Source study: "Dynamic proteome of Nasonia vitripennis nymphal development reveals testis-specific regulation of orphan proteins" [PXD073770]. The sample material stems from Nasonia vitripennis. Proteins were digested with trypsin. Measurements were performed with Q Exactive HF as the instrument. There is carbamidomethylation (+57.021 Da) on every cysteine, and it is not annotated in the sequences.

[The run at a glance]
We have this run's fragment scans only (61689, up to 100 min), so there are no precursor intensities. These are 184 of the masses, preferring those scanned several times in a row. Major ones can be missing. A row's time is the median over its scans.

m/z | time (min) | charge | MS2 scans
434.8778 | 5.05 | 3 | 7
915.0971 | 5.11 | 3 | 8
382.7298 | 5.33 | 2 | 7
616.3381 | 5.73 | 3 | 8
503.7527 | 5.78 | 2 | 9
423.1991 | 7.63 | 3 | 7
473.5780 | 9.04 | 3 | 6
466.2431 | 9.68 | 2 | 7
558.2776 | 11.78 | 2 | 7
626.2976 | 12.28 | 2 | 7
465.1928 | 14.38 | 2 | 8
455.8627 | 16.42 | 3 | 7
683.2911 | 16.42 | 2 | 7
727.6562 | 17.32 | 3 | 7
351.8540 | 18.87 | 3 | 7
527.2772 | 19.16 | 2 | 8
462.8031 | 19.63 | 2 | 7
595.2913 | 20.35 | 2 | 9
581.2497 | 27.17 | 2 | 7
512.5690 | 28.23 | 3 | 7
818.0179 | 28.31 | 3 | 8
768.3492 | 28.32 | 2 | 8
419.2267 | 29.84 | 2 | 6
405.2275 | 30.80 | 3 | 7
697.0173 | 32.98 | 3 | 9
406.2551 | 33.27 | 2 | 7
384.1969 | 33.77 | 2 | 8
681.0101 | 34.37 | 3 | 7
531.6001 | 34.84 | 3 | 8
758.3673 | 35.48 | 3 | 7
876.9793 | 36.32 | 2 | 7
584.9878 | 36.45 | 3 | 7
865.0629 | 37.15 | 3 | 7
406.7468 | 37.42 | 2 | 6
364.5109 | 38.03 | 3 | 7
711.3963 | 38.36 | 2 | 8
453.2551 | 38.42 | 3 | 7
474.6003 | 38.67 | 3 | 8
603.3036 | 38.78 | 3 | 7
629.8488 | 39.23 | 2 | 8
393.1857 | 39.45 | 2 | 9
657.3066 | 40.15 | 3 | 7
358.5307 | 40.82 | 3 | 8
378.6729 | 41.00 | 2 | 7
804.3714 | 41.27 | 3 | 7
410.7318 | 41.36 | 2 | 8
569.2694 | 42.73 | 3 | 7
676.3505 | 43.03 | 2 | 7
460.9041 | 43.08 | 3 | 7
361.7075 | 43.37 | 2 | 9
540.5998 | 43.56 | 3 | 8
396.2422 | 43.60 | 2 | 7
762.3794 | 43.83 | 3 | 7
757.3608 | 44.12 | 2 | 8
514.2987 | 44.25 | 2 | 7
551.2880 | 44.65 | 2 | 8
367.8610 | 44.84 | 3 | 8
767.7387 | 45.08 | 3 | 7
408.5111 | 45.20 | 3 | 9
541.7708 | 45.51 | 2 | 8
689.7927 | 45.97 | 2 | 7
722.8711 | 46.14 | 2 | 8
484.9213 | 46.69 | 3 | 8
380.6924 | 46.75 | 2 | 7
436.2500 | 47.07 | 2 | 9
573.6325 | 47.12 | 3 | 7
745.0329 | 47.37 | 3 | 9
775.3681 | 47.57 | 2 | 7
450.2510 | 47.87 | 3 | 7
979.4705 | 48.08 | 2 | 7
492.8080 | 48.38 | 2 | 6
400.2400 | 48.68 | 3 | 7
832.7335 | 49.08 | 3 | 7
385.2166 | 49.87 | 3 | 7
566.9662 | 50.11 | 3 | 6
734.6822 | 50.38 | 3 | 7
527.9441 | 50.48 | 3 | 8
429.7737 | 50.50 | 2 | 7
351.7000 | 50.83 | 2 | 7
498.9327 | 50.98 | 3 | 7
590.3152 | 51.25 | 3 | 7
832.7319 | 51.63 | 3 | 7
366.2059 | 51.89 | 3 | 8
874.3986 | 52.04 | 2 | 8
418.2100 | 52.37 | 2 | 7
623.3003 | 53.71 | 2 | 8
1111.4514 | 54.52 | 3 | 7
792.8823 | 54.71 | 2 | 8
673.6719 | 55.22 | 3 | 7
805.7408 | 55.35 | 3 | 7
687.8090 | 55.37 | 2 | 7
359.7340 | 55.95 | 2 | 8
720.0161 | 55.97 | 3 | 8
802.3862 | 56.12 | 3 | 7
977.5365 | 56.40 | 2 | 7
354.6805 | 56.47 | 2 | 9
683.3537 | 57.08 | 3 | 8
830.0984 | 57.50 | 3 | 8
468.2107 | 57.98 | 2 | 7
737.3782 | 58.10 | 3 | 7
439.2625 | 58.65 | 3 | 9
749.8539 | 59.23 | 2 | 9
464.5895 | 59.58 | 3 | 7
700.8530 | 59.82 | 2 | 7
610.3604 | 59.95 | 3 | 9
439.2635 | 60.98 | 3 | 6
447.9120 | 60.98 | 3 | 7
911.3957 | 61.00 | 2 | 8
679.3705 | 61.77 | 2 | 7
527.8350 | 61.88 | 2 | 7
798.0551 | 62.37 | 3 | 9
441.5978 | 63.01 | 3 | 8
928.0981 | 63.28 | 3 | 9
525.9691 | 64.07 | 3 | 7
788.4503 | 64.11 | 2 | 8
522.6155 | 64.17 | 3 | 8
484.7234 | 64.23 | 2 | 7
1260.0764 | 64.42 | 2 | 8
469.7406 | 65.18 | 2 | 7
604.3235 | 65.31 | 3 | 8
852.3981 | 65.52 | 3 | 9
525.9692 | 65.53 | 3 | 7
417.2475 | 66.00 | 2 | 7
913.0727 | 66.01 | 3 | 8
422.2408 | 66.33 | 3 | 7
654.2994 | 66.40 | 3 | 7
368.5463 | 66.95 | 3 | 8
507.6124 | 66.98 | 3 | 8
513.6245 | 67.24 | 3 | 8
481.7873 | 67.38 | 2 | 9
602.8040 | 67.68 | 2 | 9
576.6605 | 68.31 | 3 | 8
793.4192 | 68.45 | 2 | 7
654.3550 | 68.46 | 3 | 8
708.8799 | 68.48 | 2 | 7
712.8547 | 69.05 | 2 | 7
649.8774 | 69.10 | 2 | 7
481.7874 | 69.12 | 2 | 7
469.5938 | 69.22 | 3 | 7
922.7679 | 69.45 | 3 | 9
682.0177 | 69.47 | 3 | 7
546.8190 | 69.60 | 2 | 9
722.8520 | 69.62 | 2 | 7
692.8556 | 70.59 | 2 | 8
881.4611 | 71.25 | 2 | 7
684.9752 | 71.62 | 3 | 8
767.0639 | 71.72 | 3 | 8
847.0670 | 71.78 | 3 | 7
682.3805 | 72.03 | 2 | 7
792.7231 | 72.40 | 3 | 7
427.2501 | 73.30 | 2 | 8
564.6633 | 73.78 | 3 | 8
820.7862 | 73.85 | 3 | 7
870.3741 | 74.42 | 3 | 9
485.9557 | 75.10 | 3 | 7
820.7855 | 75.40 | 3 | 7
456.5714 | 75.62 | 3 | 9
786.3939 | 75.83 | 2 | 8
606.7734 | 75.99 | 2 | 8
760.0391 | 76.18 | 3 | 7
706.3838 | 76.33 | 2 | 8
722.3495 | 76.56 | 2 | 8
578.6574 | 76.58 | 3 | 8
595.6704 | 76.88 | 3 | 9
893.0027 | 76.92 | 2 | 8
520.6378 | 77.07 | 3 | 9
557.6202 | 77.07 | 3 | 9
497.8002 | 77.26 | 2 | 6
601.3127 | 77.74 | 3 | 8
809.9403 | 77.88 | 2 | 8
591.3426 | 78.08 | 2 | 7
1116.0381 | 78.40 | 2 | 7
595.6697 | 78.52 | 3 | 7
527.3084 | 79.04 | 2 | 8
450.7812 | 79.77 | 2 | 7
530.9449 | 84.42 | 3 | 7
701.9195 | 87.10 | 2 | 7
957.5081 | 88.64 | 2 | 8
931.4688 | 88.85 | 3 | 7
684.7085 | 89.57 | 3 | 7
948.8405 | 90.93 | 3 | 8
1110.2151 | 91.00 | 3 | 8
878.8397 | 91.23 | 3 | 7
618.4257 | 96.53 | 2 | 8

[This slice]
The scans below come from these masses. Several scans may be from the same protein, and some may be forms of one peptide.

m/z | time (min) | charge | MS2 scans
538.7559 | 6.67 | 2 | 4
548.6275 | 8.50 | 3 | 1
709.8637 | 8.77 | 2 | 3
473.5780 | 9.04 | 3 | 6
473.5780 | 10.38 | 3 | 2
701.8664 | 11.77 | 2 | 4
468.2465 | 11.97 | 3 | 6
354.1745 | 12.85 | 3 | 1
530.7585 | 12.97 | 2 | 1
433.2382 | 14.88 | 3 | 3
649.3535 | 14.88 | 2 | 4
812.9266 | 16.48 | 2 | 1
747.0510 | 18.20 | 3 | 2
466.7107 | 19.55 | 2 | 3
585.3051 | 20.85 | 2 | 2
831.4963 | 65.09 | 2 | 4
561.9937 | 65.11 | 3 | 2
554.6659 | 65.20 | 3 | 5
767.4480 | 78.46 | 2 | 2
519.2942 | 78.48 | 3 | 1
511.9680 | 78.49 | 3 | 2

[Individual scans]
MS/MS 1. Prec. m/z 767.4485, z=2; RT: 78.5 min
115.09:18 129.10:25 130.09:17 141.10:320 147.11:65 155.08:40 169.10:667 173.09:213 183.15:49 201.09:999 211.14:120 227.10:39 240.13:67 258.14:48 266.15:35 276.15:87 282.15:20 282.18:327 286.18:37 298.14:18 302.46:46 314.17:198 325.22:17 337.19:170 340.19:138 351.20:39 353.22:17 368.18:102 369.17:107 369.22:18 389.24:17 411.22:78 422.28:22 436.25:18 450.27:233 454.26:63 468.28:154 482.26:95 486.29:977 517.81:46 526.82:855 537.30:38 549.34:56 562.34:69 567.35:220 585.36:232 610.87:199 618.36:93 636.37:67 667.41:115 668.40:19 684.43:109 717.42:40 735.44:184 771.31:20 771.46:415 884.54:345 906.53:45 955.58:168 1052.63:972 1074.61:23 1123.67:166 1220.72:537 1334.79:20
Peptide: AELPAPALSVVPLEK
Probability: 99%
From: Uncharacterized protein (A0A7M7IMA8)
Peak annotations: y1-H2O (129.10), y1-NH3 (130.09), PA-CO internal (141.10), y1 (147.11), PA internal (169.10), a2 (173.09), LP-CO internal (183.15), b2 (201.09), LP internal (211.14), APA internal (240.13), y2-H2O (258.14), PAP internal (266.15), y2 (276.15), LPA internal (282.18), a3 (286.18), b3 (314.17), PAPA internal (337.19), ELP internal (340.19), APAL internal (353.22), y3 (389.24), b4 (411.22), PAPAL internal (450.27), a5 (454.26), y4-H2O (468.28), b5 (482.26), y4 (486.29), y10-H2O^2 (517.81), y10^2 (526.82), PAPALS internal (537.30), y11^2 (562.34), y5-H2O (567.35), y5 (585.36), y12^2 (610.87), y13^2 (667.41), y6 (684.43), y7 (771.46), y8 (884.54), y9 (955.58), y10 (1052.63), y11 (1123.67), y12 (1220.72)

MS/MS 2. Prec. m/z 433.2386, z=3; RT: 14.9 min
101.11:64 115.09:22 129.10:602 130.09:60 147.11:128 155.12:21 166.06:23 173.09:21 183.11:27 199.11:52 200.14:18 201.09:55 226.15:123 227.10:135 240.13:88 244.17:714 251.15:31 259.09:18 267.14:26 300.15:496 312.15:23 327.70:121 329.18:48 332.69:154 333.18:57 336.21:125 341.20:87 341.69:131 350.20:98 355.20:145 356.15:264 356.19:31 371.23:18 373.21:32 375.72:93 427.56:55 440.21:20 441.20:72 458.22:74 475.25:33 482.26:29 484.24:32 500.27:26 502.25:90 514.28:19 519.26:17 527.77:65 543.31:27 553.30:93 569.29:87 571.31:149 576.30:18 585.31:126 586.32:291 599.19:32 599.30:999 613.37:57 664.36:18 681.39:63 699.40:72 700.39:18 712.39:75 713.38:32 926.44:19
Peptide: KAEEKLPEEPK
Probability: 99%
From: Uncharacterized protein (A0A7M7IMA8)
Peak annotations: a1 (101.11), y1-H2O (129.10), y1-NH3 (130.09), y1 (147.11), AE-CO internal (173.09), b2-NH3 (183.11), PE-CO internal (199.11), b2 (200.14), AE internal (201.09), y2-H2O (226.15), PE internal (227.10), y2 (244.17), EE internal (259.09), y5^2 (300.15), b3-NH3 (312.15), b3 (329.18), b6-H2O^2 (341.20), b6-NH3^2 (341.69), b6^2 (350.20), y3-H2O (355.20), PEE internal (356.15), EKL internal (371.23), y3 (373.21), prec-NH3^3 (427.56), b4-H2O (440.21), b4-NH3 (441.20), b4 (458.22), y4-H2O (484.24), y4 (502.25), b9-NH3^2 (519.26), b9^2 (527.77), b5-NH3 (569.29), b10^2 (576.30), y10^2 (585.31), b5 (586.32), y5 (599.30), b6-H2O (681.39), b6 (699.40), y6 (712.39)

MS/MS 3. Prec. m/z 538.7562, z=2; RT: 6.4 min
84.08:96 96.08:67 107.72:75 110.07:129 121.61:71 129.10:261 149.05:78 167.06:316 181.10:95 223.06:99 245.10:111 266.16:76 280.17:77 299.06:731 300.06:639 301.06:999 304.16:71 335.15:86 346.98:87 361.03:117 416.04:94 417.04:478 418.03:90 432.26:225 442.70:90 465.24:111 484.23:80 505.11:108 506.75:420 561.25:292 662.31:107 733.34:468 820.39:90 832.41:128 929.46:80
Peptide: M[Oxidation]PVADDERK
Probability: 99%
From: Uncharacterized protein (A0A7M7IMA8)
Peak annotations: imm K-NH3 (84.08), y1-H2O (129.10), b2-CH4SO (181.10), b2 (245.10), b3-CH4SO (280.17), y3 (432.26), y8^2 (465.24), y5 (662.31), y6 (733.34), y7 (832.41), y8 (929.46)

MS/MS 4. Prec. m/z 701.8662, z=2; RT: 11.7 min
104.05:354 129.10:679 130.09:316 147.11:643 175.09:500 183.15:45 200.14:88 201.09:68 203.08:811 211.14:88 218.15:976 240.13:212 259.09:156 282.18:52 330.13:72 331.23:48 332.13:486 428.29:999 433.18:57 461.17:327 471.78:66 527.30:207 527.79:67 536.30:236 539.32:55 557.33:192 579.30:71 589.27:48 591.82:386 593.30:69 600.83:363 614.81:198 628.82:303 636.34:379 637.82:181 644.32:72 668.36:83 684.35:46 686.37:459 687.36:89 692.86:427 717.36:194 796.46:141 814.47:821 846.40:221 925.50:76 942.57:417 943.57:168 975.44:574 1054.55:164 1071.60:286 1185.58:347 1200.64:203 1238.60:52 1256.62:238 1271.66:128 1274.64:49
Peptide: MAEEKKEEPLAK
Probability: 99%
From: Uncharacterized protein (A0A7M7IMA8)
Peak annotations: imm M (104.05), y1-H2O (129.10), y1-NH3 (130.09), y1 (147.11), a2 (175.09), PL-CO internal (183.15), y2-H2O (200.14), AE internal (201.09), b2 (203.08), PL internal (211.14), y2 (218.15), EE internal (259.09), PLA internal (282.18), AEE internal (330.13), y3 (331.23), b3 (332.13), y4 (428.29), a4 (433.18), b4 (461.17), y8^2 (471.78), y9-H2O^2 (527.30), y9-NH3^2 (527.79), y9^2 (536.30), y5-H2O (539.32), y5 (557.33), b5 (589.27), y10-H2O^2 (591.82), b10^2 (593.30), y10^2 (600.83), b11^2 (628.82), y11^2 (636.34), y6-H2O (668.36), y6 (686.37), prec-H2O^2 (692.86), b6 (717.36), y7-H2O (796.46), y7 (814.47), b7 (846.40), b8 (975.44), y9 (1071.60), b10 (1185.58), y10 (1200.64), b11-H2O (1238.60), b11 (1256.62)

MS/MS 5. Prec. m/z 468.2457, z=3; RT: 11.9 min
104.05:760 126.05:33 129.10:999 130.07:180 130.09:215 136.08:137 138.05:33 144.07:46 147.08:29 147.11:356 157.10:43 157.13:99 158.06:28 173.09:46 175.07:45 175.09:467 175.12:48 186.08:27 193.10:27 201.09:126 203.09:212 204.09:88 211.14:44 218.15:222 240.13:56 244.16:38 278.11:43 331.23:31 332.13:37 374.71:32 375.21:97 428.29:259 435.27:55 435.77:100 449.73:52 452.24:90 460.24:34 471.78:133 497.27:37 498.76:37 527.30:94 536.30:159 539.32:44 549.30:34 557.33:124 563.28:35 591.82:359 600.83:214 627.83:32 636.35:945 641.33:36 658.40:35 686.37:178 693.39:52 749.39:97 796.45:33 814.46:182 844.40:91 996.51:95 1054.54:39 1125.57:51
The same neutral mass as scan 4, at another charge and at about the same time. Shared peaks include that scan's y4, y5, y6, y7, y8^2, y9^2, y10^2 and y11^2.
Peptide: MAEEKKEEPLAK
Probability: 99%
From: Uncharacterized protein (A0A7M7IMA8)
Peak annotations: imm M (104.05), y1-H2O (129.10), y1-NH3 (130.09), y1 (147.11), AE-CO internal (173.09), a2 (175.09), AE internal (201.09), b2 (203.09), PL internal (211.14), y2 (218.15), y3 (331.23), b3 (332.13), y4 (428.29), y8^2 (471.78), y9-H2O^2 (527.30), y9^2 (536.30), y5-H2O (539.32), y5 (557.33), y10-H2O^2 (591.82), y10^2 (600.83), y11-NH3^2 (627.83), y11^2 (636.35), y6 (686.37), y7-H2O (796.45), y7 (814.46)

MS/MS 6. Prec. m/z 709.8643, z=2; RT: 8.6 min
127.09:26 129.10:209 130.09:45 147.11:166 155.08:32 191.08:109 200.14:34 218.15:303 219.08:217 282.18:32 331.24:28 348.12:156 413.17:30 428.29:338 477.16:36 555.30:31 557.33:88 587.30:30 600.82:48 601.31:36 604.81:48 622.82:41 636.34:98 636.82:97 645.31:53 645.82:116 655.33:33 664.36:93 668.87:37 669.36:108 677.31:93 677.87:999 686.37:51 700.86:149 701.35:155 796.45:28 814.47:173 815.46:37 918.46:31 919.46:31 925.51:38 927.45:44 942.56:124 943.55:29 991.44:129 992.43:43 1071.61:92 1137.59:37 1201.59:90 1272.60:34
Relative to scan 4, the neutral mass is about 16.00 Da heavier. The peaks in common include that scan's y3, y4, y5, y6, y7, y9, y10^2 and y11^2. Moved by the same mass: that scan's b2 to 219.08, b3 to 348.12, b4 to 477.16, b8 to 991.44, b10 to 1201.59.
Peptide: M[Oxidation]AEEKKEEPLAK
Probability: 99%
From: Uncharacterized protein (A0A7M7IMA8)
Peak annotations: y1-H2O (129.10), y1-NH3 (130.09), y1 (147.11), b2-CH4SO (155.08), a2 (191.08), y2-H2O (200.14), y2 (218.15), b2 (219.08), PLA internal (282.18), y3 (331.24), b3 (348.12), b4-CH4SO (413.17), y4 (428.29), b4 (477.16), y5 (557.33), y10^2 (600.82), y11^2 (636.34), b11^2 (636.82), y6-NH3 (669.36), prec-CH4SO^2 (677.87), y6 (686.37), prec-H2O^2 (700.86), prec-NH3^2 (701.35), y7-H2O (796.45), y7 (814.47), b8-CH4SO (927.45), y8 (942.56), b8 (991.44), y9 (1071.61), b10 (1201.59), b11 (1272.60)

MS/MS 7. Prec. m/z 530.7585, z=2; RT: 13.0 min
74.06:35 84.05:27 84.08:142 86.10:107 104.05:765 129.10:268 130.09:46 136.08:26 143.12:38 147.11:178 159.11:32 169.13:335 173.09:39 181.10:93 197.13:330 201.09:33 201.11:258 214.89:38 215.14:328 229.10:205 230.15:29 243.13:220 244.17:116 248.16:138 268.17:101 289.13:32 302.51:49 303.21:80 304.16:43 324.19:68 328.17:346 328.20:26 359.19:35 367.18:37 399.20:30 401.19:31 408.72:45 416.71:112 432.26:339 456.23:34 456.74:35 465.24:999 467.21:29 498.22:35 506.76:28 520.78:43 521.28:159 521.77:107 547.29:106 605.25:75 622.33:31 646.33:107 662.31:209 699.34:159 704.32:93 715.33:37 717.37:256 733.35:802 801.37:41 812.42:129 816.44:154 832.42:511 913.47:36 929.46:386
Relative to scan 3, this peptide measures about 16.00 Da lighter. Recurring here: that scan's y3, y5, y6, y7, y8 and y8^2. Moved by the same mass: that scan's b2 to 229.10.
Peptide: MPVADDERK
Probability: 99%
From: Uncharacterized protein (A0A7M7IMA8)
Peak annotations: imm E-H2O (84.05), imm K-NH3 (84.08), imm M (104.05), y1-H2O (129.10), y1-NH3 (130.09), y1 (147.11), PV-CO internal (169.13), PV internal (197.13), a2 (201.11), b2 (229.10), PVA internal (268.17), y2 (303.21), b3 (328.17), y6^2 (367.18), b4 (399.20), y7^2 (416.71), y3 (432.26), y8-H2O^2 (456.23), y8-H2O^2+i (456.74), y8^2 (465.24), PVADD internal (498.22), y4 (547.29), y5 (662.31), y6-H2O (715.33), y6 (733.35), y7 (832.42), y8 (929.46)

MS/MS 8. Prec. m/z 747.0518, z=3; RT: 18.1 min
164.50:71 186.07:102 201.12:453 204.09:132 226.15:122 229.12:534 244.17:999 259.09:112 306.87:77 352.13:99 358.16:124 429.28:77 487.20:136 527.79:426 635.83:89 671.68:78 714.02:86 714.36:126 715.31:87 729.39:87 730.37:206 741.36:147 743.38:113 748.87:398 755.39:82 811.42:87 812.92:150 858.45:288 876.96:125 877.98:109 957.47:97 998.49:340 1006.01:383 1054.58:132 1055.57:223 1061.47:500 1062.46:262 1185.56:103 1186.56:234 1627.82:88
Peptide: VEEEKKPESEPVKVEEEPK
Probability: 99%
From: Uncharacterized protein (A0A7M7IMA8)
Peak annotations: a2 (201.12), y2-H2O (226.15), b2 (229.12), y2 (244.17), EE internal (259.09), b3 (358.16), b4 (487.20), y9^2 (527.79), y11^2 (635.83), y18^3 (714.02), y18^3+i (714.36), y6 (730.37), prec-NH3^3 (741.36), b6 (743.38), y13^2 (748.87), b13^2 (755.39), y14^2 (812.92), y7 (858.45), y15^2 (876.96), b17^2 (998.49), y17^2 (1006.01), y9 (1054.58), b10 (1185.56)

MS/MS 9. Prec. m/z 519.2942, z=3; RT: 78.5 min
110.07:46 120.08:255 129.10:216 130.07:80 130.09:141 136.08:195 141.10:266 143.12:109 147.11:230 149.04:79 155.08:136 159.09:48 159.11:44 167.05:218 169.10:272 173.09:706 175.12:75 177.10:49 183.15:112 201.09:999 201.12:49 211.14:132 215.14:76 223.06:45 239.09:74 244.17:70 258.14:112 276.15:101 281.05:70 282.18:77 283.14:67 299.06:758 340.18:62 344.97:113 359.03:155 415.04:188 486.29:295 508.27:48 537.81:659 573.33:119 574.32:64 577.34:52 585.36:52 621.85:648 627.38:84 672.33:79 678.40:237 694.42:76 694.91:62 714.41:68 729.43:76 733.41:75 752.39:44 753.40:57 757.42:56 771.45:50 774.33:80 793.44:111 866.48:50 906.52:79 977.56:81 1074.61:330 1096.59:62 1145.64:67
Peptide: none found

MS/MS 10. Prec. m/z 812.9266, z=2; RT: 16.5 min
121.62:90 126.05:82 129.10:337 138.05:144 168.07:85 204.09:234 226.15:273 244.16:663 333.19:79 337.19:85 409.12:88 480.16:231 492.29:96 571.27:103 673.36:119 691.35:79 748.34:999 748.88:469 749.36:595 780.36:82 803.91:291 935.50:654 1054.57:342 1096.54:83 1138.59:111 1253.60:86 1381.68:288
Compared with scan 8, this peptide measures about 614.29 Da lighter. Shared peaks include scan 8's y2, y9 and y13^2. Moved by the same mass, divided by the ion's charge: that scan's b10 to 571.27 (b5 here), b17^2 to 691.35 (b12^2 here).
Peptide: KPESEPVKVEEEPK
Probability: 90%
From: Uncharacterized protein (A0A7M7IMA8)
Peak annotations: y1-H2O (129.10), b2 (226.15), y2 (244.16), b3-H2O (337.19), b5 (571.27), b12^2 (691.35), y13^2 (748.88), prec-H2O^2 (803.91), y9 (1054.57), y11-NH3 (1253.60), b12 (1381.68)

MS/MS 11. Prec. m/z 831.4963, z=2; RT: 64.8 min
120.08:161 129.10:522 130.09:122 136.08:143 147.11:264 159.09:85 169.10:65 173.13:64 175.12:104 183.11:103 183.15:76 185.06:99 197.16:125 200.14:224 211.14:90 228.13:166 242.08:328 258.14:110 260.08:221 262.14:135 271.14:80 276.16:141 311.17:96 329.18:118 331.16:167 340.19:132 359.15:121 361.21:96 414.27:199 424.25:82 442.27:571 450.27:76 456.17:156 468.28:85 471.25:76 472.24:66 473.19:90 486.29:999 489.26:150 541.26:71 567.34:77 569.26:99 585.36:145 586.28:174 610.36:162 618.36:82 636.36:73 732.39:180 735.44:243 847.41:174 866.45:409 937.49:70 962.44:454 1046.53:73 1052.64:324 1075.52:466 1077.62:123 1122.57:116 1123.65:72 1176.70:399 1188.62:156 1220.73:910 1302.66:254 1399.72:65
Against scan 1, the neutral mass is about 128.10 Da heavier. Shared peaks include scan 1's y1, y2, y4, y5, y10 and y12. Shifted by that mass: scan 1's b2 to 329.18 (b3 here), b3 to 442.27 (b4 here), b5 to 610.36 (b6 here).
Peptide: KAELPAPALSVVPLEK
Probability: 99%
From: Uncharacterized protein (A0A7M7IMA8)
Peak annotations: y1-H2O (129.10), y1-NH3 (130.09), y1 (147.11), PA internal (169.10), b2-NH3 (183.11), LP-CO internal (183.15), b2 (200.14), LP internal (211.14), y2-H2O (258.14), y2 (276.16), b3-H2O (311.17), b3 (329.18), ELP internal (340.19), a4 (414.27), b4-H2O (424.25), b4 (442.27), PAPAL internal (450.27), y4-H2O (468.28), y4 (486.29), y5 (585.36), b6 (610.36), y10 (1052.64), b11 (1077.62), b12 (1176.70), y12 (1220.73)
Likely interfering peptide: DSGVNLLDDGSVQVDK, 2+, precursor 830.90. Ions: y2 (262.14), b4 (359.15), y3 (361.21), y4 (489.26), b6 (586.28), y7 (732.39), y8 (847.41), y9 (962.44), y10 (1075.52), y11 (1188.62), y12 (1302.66)

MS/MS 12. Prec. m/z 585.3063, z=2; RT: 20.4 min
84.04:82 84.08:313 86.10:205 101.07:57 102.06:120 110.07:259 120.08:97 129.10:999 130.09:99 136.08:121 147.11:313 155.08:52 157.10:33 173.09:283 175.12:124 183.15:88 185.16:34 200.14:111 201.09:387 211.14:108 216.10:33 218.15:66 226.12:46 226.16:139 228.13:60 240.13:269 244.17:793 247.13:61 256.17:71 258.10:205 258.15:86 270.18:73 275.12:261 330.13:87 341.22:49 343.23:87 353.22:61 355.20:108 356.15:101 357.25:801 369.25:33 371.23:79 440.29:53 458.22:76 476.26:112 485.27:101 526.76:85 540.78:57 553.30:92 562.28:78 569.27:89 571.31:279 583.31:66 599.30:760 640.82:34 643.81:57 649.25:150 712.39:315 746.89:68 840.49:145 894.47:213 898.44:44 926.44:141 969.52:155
Compared with scan 2, this peptide measures about 128.10 Da lighter. Recurring here: scan 2's y1, y2, y5 and y6. Shifted by that mass: scan 2's b3 to 201.09 (b2 here), b4 to 330.13 (b3 here), b5 to 458.22 (b4 here), b6 to 571.31 (b5 here).
Peptide: AEEKLPEEPK
Probability: 99%
From: Uncharacterized protein (A0A7M7IMA8)
Peak annotations: imm E-H2O (84.04), imm K-NH3 (84.08), imm L/I (86.10), imm E (102.06), y1-H2O (129.10), y1-NH3 (130.09), y1 (147.11), a2 (173.09), LP-CO internal (183.15), b2 (201.09), LP internal (211.14), y2-H2O (226.16), EK-H2O internal (240.13), y2 (244.17), EK internal (258.15), b3 (330.13), EKL-H2O internal (353.22), y3-H2O (355.20), EKL internal (371.23), b4 (458.22), y8-H2O^2 (476.26), y8^2 (485.27), y9-H2O^2 (540.78), b5-H2O (553.30), b5 (571.31), y5 (599.30), y6 (712.39), y7 (840.49), b8 (926.44), y8 (969.52)

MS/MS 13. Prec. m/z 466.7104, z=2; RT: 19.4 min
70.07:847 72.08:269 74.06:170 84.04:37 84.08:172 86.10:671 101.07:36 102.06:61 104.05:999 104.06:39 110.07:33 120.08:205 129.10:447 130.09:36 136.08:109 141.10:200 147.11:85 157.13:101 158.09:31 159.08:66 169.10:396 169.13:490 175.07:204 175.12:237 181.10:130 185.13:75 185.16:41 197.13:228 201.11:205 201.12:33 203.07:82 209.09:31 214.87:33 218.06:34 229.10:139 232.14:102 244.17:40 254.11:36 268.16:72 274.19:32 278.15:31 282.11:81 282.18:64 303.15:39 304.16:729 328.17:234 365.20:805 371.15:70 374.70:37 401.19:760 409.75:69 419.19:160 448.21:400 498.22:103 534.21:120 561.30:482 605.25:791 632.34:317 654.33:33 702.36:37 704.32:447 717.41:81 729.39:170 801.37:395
Compared with scan 7, the neutral mass is about 128.10 Da lighter. The peaks in common include that scan's b2 and b3. Shifted by that mass: that scan's y2 to 175.12 (y1 here), y3 to 304.16 (y2 here), y4 to 419.19 (y3 here), y5 to 534.21 (y4 here), y6 to 605.25 (y5 here).
Peptide: MPVADDER
Probability: 99%
From: Uncharacterized protein (A0A7M7IMA8)
Peak annotations: imm P (70.07), imm V (72.08), imm E-H2O (84.04), imm E (102.06), imm M (104.05), y1-NH3 (158.09), PV-CO internal (169.13), y1 (175.12), PV internal (197.13), a2 (201.11), b2 (229.10), PVA internal (268.16), y2 (304.16), b3 (328.17), y7^2 (401.19), y3 (419.19), PVADD internal (498.22), y4 (534.21), y5 (605.25), y6 (704.32), y7 (801.37)

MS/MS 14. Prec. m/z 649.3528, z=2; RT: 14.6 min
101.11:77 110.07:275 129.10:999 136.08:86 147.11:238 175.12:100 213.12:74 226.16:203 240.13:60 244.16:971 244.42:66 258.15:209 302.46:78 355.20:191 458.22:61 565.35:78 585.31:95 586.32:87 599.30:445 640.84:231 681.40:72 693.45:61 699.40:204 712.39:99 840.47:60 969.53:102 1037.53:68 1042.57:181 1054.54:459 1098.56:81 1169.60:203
The same neutral mass as scan 2, in a different charge state and at about the same time. Shared peaks include scan 2's b4, b5, b6, y1, y2, y5, y6 and y10^2.
Peptide: KAEEKLPEEPK
Probability: 99%
From: Uncharacterized protein (A0A7M7IMA8)
Peak annotations: a1 (101.11), y1-H2O (129.10), y1 (147.11), y2-H2O (226.16), EK-H2O internal (240.13), y2 (244.16), EK internal (258.15), y3-H2O (355.20), b4 (458.22), y10^2 (585.31), b5 (586.32), y5 (599.30), prec-NH3^2 (640.84), b6-H2O (681.40), b6 (699.40), y6 (712.39), y7 (840.47), y8 (969.53), b9 (1054.54), y9 (1098.56), y10 (1169.60)

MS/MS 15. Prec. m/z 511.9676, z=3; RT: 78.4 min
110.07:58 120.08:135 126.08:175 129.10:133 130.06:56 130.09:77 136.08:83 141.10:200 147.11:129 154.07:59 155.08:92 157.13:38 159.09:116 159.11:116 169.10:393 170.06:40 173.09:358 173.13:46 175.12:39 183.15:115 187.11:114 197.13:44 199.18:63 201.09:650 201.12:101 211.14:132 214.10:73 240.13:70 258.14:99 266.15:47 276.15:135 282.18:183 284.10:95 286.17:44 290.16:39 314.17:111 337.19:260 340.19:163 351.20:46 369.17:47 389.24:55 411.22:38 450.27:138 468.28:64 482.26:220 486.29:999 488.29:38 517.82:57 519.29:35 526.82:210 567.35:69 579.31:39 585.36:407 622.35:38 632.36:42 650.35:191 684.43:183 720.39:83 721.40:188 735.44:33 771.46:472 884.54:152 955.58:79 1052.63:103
The same neutral mass as scan 1, at another charge and at about the same time. Recurring here: scan 1's y4, y5, y6, y7, y8, y9, y10 and y10^2.
Peptide: AELPAPALSVVPLEK
Probability: 99%
From: Uncharacterized protein (A0A7M7IMA8)
Peak annotations: y1-H2O (129.10), y1-NH3 (130.09), PA-CO internal (141.10), y1 (147.11), SV-CO internal (159.11), PA internal (169.10), a2 (173.09), LP-CO internal (183.15), SV internal (187.11), VP internal (197.13), b2 (201.09), LP internal (211.14), APA internal (240.13), y2-H2O (258.14), PAP internal (266.15), y2 (276.15), LPA internal (282.18), a3 (286.17), b3 (314.17), PAPA internal (337.19), ELP internal (340.19), y3 (389.24), b4 (411.22), PAPAL internal (450.27), y4-H2O (468.28), b5 (482.26), y4 (486.29), y14^3 (488.29), y10-H2O^2 (517.82), y10^2 (526.82), y5-H2O (567.35), b6 (579.31), y5 (585.36), a7 (622.35), b7 (650.35), y6 (684.43), y7 (771.46), y8 (884.54), y9 (955.58), y10 (1052.63)

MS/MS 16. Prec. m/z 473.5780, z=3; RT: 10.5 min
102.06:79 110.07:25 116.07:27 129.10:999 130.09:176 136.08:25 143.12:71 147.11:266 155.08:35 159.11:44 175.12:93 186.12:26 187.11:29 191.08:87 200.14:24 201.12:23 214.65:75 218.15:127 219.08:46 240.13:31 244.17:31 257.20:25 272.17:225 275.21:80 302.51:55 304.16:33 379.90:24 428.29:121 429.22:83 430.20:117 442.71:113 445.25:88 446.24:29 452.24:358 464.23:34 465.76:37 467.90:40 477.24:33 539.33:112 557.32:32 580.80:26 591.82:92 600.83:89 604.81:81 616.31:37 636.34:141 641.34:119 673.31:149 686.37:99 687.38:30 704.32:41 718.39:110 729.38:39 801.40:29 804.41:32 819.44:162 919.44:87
Same neutral mass as scan 6, at another charge, but 2 min later. Shared peaks include scan 6's b2, y1, y2, y4, y5, y6, y10^2 and y11^2.
Peptide: M[Oxidation]AEEKKEEPLAK
Probability: 99%
From: Uncharacterized protein (A0A7M7IMA8)
Peak annotations: imm E (102.06), y1-H2O (129.10), y1-NH3 (130.09), y1 (147.11), b2-CH4SO (155.08), a2 (191.08), y2-H2O (200.14), y2-NH3 (201.12), y4^2 (214.65), y2 (218.15), b2 (219.08), y4 (428.29), prec-CH4SO^3 (452.24), prec-NH3^3 (467.90), y5 (557.32), y10-H2O^2 (591.82), y10^2 (600.83), y11^2 (636.34), y6 (686.37)

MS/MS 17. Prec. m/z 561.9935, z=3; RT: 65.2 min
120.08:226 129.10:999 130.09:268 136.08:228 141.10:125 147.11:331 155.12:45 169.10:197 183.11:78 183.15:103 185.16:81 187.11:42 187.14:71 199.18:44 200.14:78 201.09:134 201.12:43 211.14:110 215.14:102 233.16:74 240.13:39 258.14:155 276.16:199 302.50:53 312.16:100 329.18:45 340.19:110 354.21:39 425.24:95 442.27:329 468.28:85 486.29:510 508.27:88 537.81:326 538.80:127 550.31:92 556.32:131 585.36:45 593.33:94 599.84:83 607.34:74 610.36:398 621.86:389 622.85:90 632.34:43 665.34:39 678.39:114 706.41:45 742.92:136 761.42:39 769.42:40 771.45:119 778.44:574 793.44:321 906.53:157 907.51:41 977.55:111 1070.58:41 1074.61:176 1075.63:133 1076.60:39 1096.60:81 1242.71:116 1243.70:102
Peptide: none found

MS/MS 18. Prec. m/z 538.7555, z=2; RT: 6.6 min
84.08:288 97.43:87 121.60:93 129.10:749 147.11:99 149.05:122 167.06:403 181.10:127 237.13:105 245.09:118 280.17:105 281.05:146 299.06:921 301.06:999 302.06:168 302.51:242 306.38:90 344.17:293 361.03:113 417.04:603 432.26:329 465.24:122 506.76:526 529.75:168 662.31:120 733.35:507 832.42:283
The same precursor as scan 3 and at about the same time. Shared peaks include scan 3's b2, y3, y5, y6, y7 and y8^2.
Peptide: M[Oxidation]PVADDERK
Probability: 99%
From: Uncharacterized protein (A0A7M7IMA8)
Peak annotations: imm K-NH3 (84.08), y1-H2O (129.10), y1 (147.11), b2-CH4SO (181.10), b2 (245.09), b3-CH4SO (280.17), b3 (344.17), y3 (432.26), y8^2 (465.24), prec-CH4SO^2 (506.76), prec-H2O^2 (529.75), y5 (662.31), y6 (733.35), y7 (832.42)

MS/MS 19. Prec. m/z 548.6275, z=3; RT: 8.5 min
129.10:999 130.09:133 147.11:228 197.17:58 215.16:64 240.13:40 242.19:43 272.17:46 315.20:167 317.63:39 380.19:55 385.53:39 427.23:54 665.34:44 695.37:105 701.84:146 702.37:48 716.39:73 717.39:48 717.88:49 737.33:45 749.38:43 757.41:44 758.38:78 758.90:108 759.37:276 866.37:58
Peptide: KLEEEKKPM[Oxidation]AEPAK
Probability: 90%
From: Uncharacterized protein (A0A7M7IMA8)
Peak annotations: y1-H2O (129.10), y1-NH3 (130.09), y1 (147.11), b2 (242.19), y3 (315.20), y7^2 (380.19), b11^2 (665.34), y7-CH4SO (695.37), y12^2 (701.84), b13^2 (749.38), b6 (757.41), y13^2 (758.38), y7 (759.37)

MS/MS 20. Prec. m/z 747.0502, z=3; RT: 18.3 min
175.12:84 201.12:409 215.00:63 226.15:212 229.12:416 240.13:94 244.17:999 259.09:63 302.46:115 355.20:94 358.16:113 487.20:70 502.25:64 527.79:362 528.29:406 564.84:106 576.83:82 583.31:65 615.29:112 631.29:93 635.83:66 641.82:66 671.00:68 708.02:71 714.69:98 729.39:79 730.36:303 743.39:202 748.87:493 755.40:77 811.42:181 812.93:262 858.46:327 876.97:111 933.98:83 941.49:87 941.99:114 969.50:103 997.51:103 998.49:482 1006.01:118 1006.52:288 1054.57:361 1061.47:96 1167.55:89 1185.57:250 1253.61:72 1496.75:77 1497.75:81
Same precursor as scan 8 and at about the same time. The peaks in common include scan 8's y7, y9, y9^2, y11^2, y13^2, y14^2, y15^2 and y17^2.
Peptide: VEEEKKPESEPVKVEEEPK
Probability: 99%
From: Uncharacterized protein (A0A7M7IMA8)
Peak annotations: a2 (201.12), y2-H2O (226.15), b2 (229.12), y2 (244.17), EE internal (259.09), y3-H2O (355.20), b3 (358.16), b4 (487.20), y4 (502.25), y9^2 (527.79), y9^2+i (528.29), y10-H2O^2 (583.31), b5 (615.29), y5 (631.29), y11^2 (635.83), b11^2 (641.82), y6 (730.36), b6 (743.39), y13^2 (748.87), b13^2 (755.40), y14^2 (812.93), y7 (858.46), y15^2 (876.97), b16^2 (933.98), y16^2 (941.49), y16^2+i (941.99), b8 (969.50), y17-NH3^2 (997.51), b17^2 (998.49), y17^2 (1006.01), y9 (1054.57), b10-H2O (1167.55), b10 (1185.57), y11-NH3 (1253.61), y13 (1496.75), y13+i (1497.75)

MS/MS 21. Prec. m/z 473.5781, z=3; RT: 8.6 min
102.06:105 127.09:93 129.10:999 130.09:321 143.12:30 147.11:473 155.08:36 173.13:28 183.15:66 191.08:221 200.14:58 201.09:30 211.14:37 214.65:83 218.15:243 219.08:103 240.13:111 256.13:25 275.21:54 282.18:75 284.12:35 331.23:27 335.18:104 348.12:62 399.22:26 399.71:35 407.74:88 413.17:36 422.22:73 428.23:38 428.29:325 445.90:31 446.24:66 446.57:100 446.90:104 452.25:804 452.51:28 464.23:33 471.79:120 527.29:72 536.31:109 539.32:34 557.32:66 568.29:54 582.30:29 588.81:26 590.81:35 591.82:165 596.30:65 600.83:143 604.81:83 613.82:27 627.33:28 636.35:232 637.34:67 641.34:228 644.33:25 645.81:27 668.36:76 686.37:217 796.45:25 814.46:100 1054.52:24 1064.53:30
Same precursor as scan 16, but 2 min earlier. Shared peaks include scan 16's y1, y2, y4, y4^2, y5, y6, y10^2 and y11^2.
Peptide: M[Oxidation]AEEKKEEPLAK
Probability: 99%
From: Uncharacterized protein (A0A7M7IMA8)
Peak annotations: imm E (102.06), y1-H2O (129.10), y1-NH3 (130.09), y1 (147.11), b2-CH4SO (155.08), PL-CO internal (183.15), a2 (191.08), y2-H2O (200.14), AE internal (201.09), PL internal (211.14), y4^2 (214.65), y2 (218.15), b2 (219.08), PLA internal (282.18), b3-CH4SO (284.12), y3 (331.23), y6-NH3^2 (335.18), b3 (348.12), y7-NH3^2 (399.22), y7^2 (407.74), b4-CH4SO (413.17), y4 (428.29), prec-CH4SO^3 (452.25), y8^2 (471.79), y9-H2O^2 (527.29), y9^2 (536.31), y5-H2O (539.32), y5 (557.32), y10-H2O^2 (591.82), y10^2 (600.83), y11-H2O^2 (627.33), y11^2 (636.35), y6-H2O (668.36), y6 (686.37), y7-H2O (796.45), y7 (814.46)

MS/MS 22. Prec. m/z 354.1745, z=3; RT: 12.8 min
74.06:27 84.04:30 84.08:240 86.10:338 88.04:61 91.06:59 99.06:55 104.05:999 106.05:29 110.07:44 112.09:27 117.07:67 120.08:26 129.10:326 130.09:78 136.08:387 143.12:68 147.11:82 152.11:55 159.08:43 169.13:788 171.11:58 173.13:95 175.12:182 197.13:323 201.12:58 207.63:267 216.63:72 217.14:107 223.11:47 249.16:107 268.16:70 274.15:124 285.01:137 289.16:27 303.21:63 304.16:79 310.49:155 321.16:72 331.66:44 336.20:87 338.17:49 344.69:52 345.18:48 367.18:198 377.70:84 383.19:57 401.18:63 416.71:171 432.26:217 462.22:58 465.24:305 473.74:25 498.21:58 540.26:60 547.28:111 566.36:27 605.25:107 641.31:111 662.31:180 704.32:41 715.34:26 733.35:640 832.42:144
Same neutral mass as scan 7, at another charge and at about the same time. Recurring here: that scan's y3, y4, y5, y6, y6^2, y7, y7^2 and y8^2.
Peptide: MPVADDERK
Probability: 99%
From: Uncharacterized protein (A0A7M7IMA8)
Peak annotations: y1^2 (74.06), imm E-H2O (84.04), imm K-NH3 (84.08), imm D (88.04), imm M (104.05), imm R-NH3 (112.09), y1-H2O (129.10), y1-NH3 (130.09), VA-CO internal (143.12), y1 (147.11), y2^2 (152.11), PV-CO internal (169.13), VA internal (171.11), PV internal (197.13), y3-H2O^2 (207.63), y3^2 (216.63), PVA internal (268.16), y4^2 (274.15), y2 (303.21), y8^3 (310.49), y5^2 (331.66), y6^2 (367.18), PVAD internal (383.19), y7^2 (416.71), y3 (432.26), y8^2 (465.24), y4 (547.28), y5 (662.31), y6-H2O (715.34), y6 (733.35), y7 (832.42)

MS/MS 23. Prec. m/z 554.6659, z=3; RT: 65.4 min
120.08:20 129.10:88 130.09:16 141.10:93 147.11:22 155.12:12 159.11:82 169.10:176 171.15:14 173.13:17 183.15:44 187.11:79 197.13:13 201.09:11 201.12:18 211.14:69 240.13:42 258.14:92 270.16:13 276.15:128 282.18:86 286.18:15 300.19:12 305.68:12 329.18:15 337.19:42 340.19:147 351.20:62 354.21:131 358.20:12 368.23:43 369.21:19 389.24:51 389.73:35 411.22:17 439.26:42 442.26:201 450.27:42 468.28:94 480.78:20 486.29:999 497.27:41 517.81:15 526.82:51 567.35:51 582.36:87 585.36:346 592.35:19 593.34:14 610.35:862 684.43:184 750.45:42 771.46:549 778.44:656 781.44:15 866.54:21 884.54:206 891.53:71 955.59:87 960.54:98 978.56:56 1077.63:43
The same neutral mass as scan 11, at another charge. The peaks in common include scan 11's b3, b4, b6, b11, y1, y2, y4 and y5.
Peptide: KAELPAPALSVVPLEK
Probability: 99%
From: Uncharacterized protein (A0A7M7IMA8)
Peak annotations: y1-H2O (129.10), y1-NH3 (130.09), PA-CO internal (141.10), y1 (147.11), SV-CO internal (159.11), PA internal (169.10), LS-CO internal (173.13), LP-CO internal (183.15), SV internal (187.11), VP internal (197.13), AE internal (201.09), LS internal (201.12), LP internal (211.14), APA internal (240.13), y2-H2O (258.14), b5^2 (270.16), y2 (276.15), LPA internal (282.18), SVV internal (286.18), LSV internal (300.19), b6^2 (305.68), b3 (329.18), PAPA internal (337.19), ELP internal (340.19), b7^2 (354.21), PALS internal (369.21), y3 (389.24), b8^2 (389.73), AELP internal (411.22), VPLE internal (439.26), b4 (442.26), PAPAL internal (450.27), y4-H2O (468.28), b10-H2O^2 (480.78), y4 (486.29), y10-H2O^2 (517.81), y10^2 (526.82), y5-H2O (567.35), a6 (582.36), y5 (585.36), b6-H2O (592.35), b6 (610.35), y6 (684.43), a8 (750.45), y7 (771.46), b8 (778.44), y8-H2O (866.54), y8 (884.54), b9 (891.53), y9 (955.59), b10-H2O (960.54), b10 (978.56), b11 (1077.63)

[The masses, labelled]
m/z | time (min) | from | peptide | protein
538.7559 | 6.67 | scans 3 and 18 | M[Oxidation]PVADDERK | Uncharacterized protein (A0A7M7IMA8)
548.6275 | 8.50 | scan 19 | KLEEEKKPM[Oxidation]AEPAK | Uncharacterized protein (A0A7M7IMA8)
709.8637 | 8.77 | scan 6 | M[Oxidation]AEEKKEEPLAK | Uncharacterized protein (A0A7M7IMA8)
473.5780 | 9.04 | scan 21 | M[Oxidation]AEEKKEEPLAK | Uncharacterized protein (A0A7M7IMA8)
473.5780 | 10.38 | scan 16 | M[Oxidation]AEEKKEEPLAK | Uncharacterized protein (A0A7M7IMA8)
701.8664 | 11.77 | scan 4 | MAEEKKEEPLAK | Uncharacterized protein (A0A7M7IMA8)
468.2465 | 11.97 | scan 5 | MAEEKKEEPLAK | Uncharacterized protein (A0A7M7IMA8)
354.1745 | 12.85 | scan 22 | MPVADDERK | Uncharacterized protein (A0A7M7IMA8)
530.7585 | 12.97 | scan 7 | MPVADDERK | Uncharacterized protein (A0A7M7IMA8)
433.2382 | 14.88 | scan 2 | KAEEKLPEEPK | Uncharacterized protein (A0A7M7IMA8)
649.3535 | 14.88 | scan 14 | KAEEKLPEEPK | Uncharacterized protein (A0A7M7IMA8)
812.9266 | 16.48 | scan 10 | KPESEPVKVEEEPK | Uncharacterized protein (A0A7M7IMA8)
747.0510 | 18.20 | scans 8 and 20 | VEEEKKPESEPVKVEEEPK | Uncharacterized protein (A0A7M7IMA8)
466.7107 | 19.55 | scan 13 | MPVADDER | Uncharacterized protein (A0A7M7IMA8)
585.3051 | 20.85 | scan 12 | AEEKLPEEPK | Uncharacterized protein (A0A7M7IMA8)
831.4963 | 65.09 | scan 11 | KAELPAPALSVVPLEK | Uncharacterized protein (A0A7M7IMA8)
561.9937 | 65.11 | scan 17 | not assigned | -
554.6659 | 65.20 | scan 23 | KAELPAPALSVVPLEK | Uncharacterized protein (A0A7M7IMA8)
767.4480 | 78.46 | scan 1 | AELPAPALSVVPLEK | Uncharacterized protein (A0A7M7IMA8)
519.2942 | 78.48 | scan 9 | not assigned | -
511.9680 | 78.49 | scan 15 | AELPAPALSVVPLEK | Uncharacterized protein (A0A7M7IMA8)

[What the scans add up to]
- Scans 1, 2, 3, 4, 5, 6, 7, 8, 10, 11, 12, 13, 14, 15, 16, 18, 19, 20, 21, 22 and 23: 10 peptides of Uncharacterized protein (A0A7M7IMA8). These scans cover residues 19-42 and 55-110 of its 524 residues.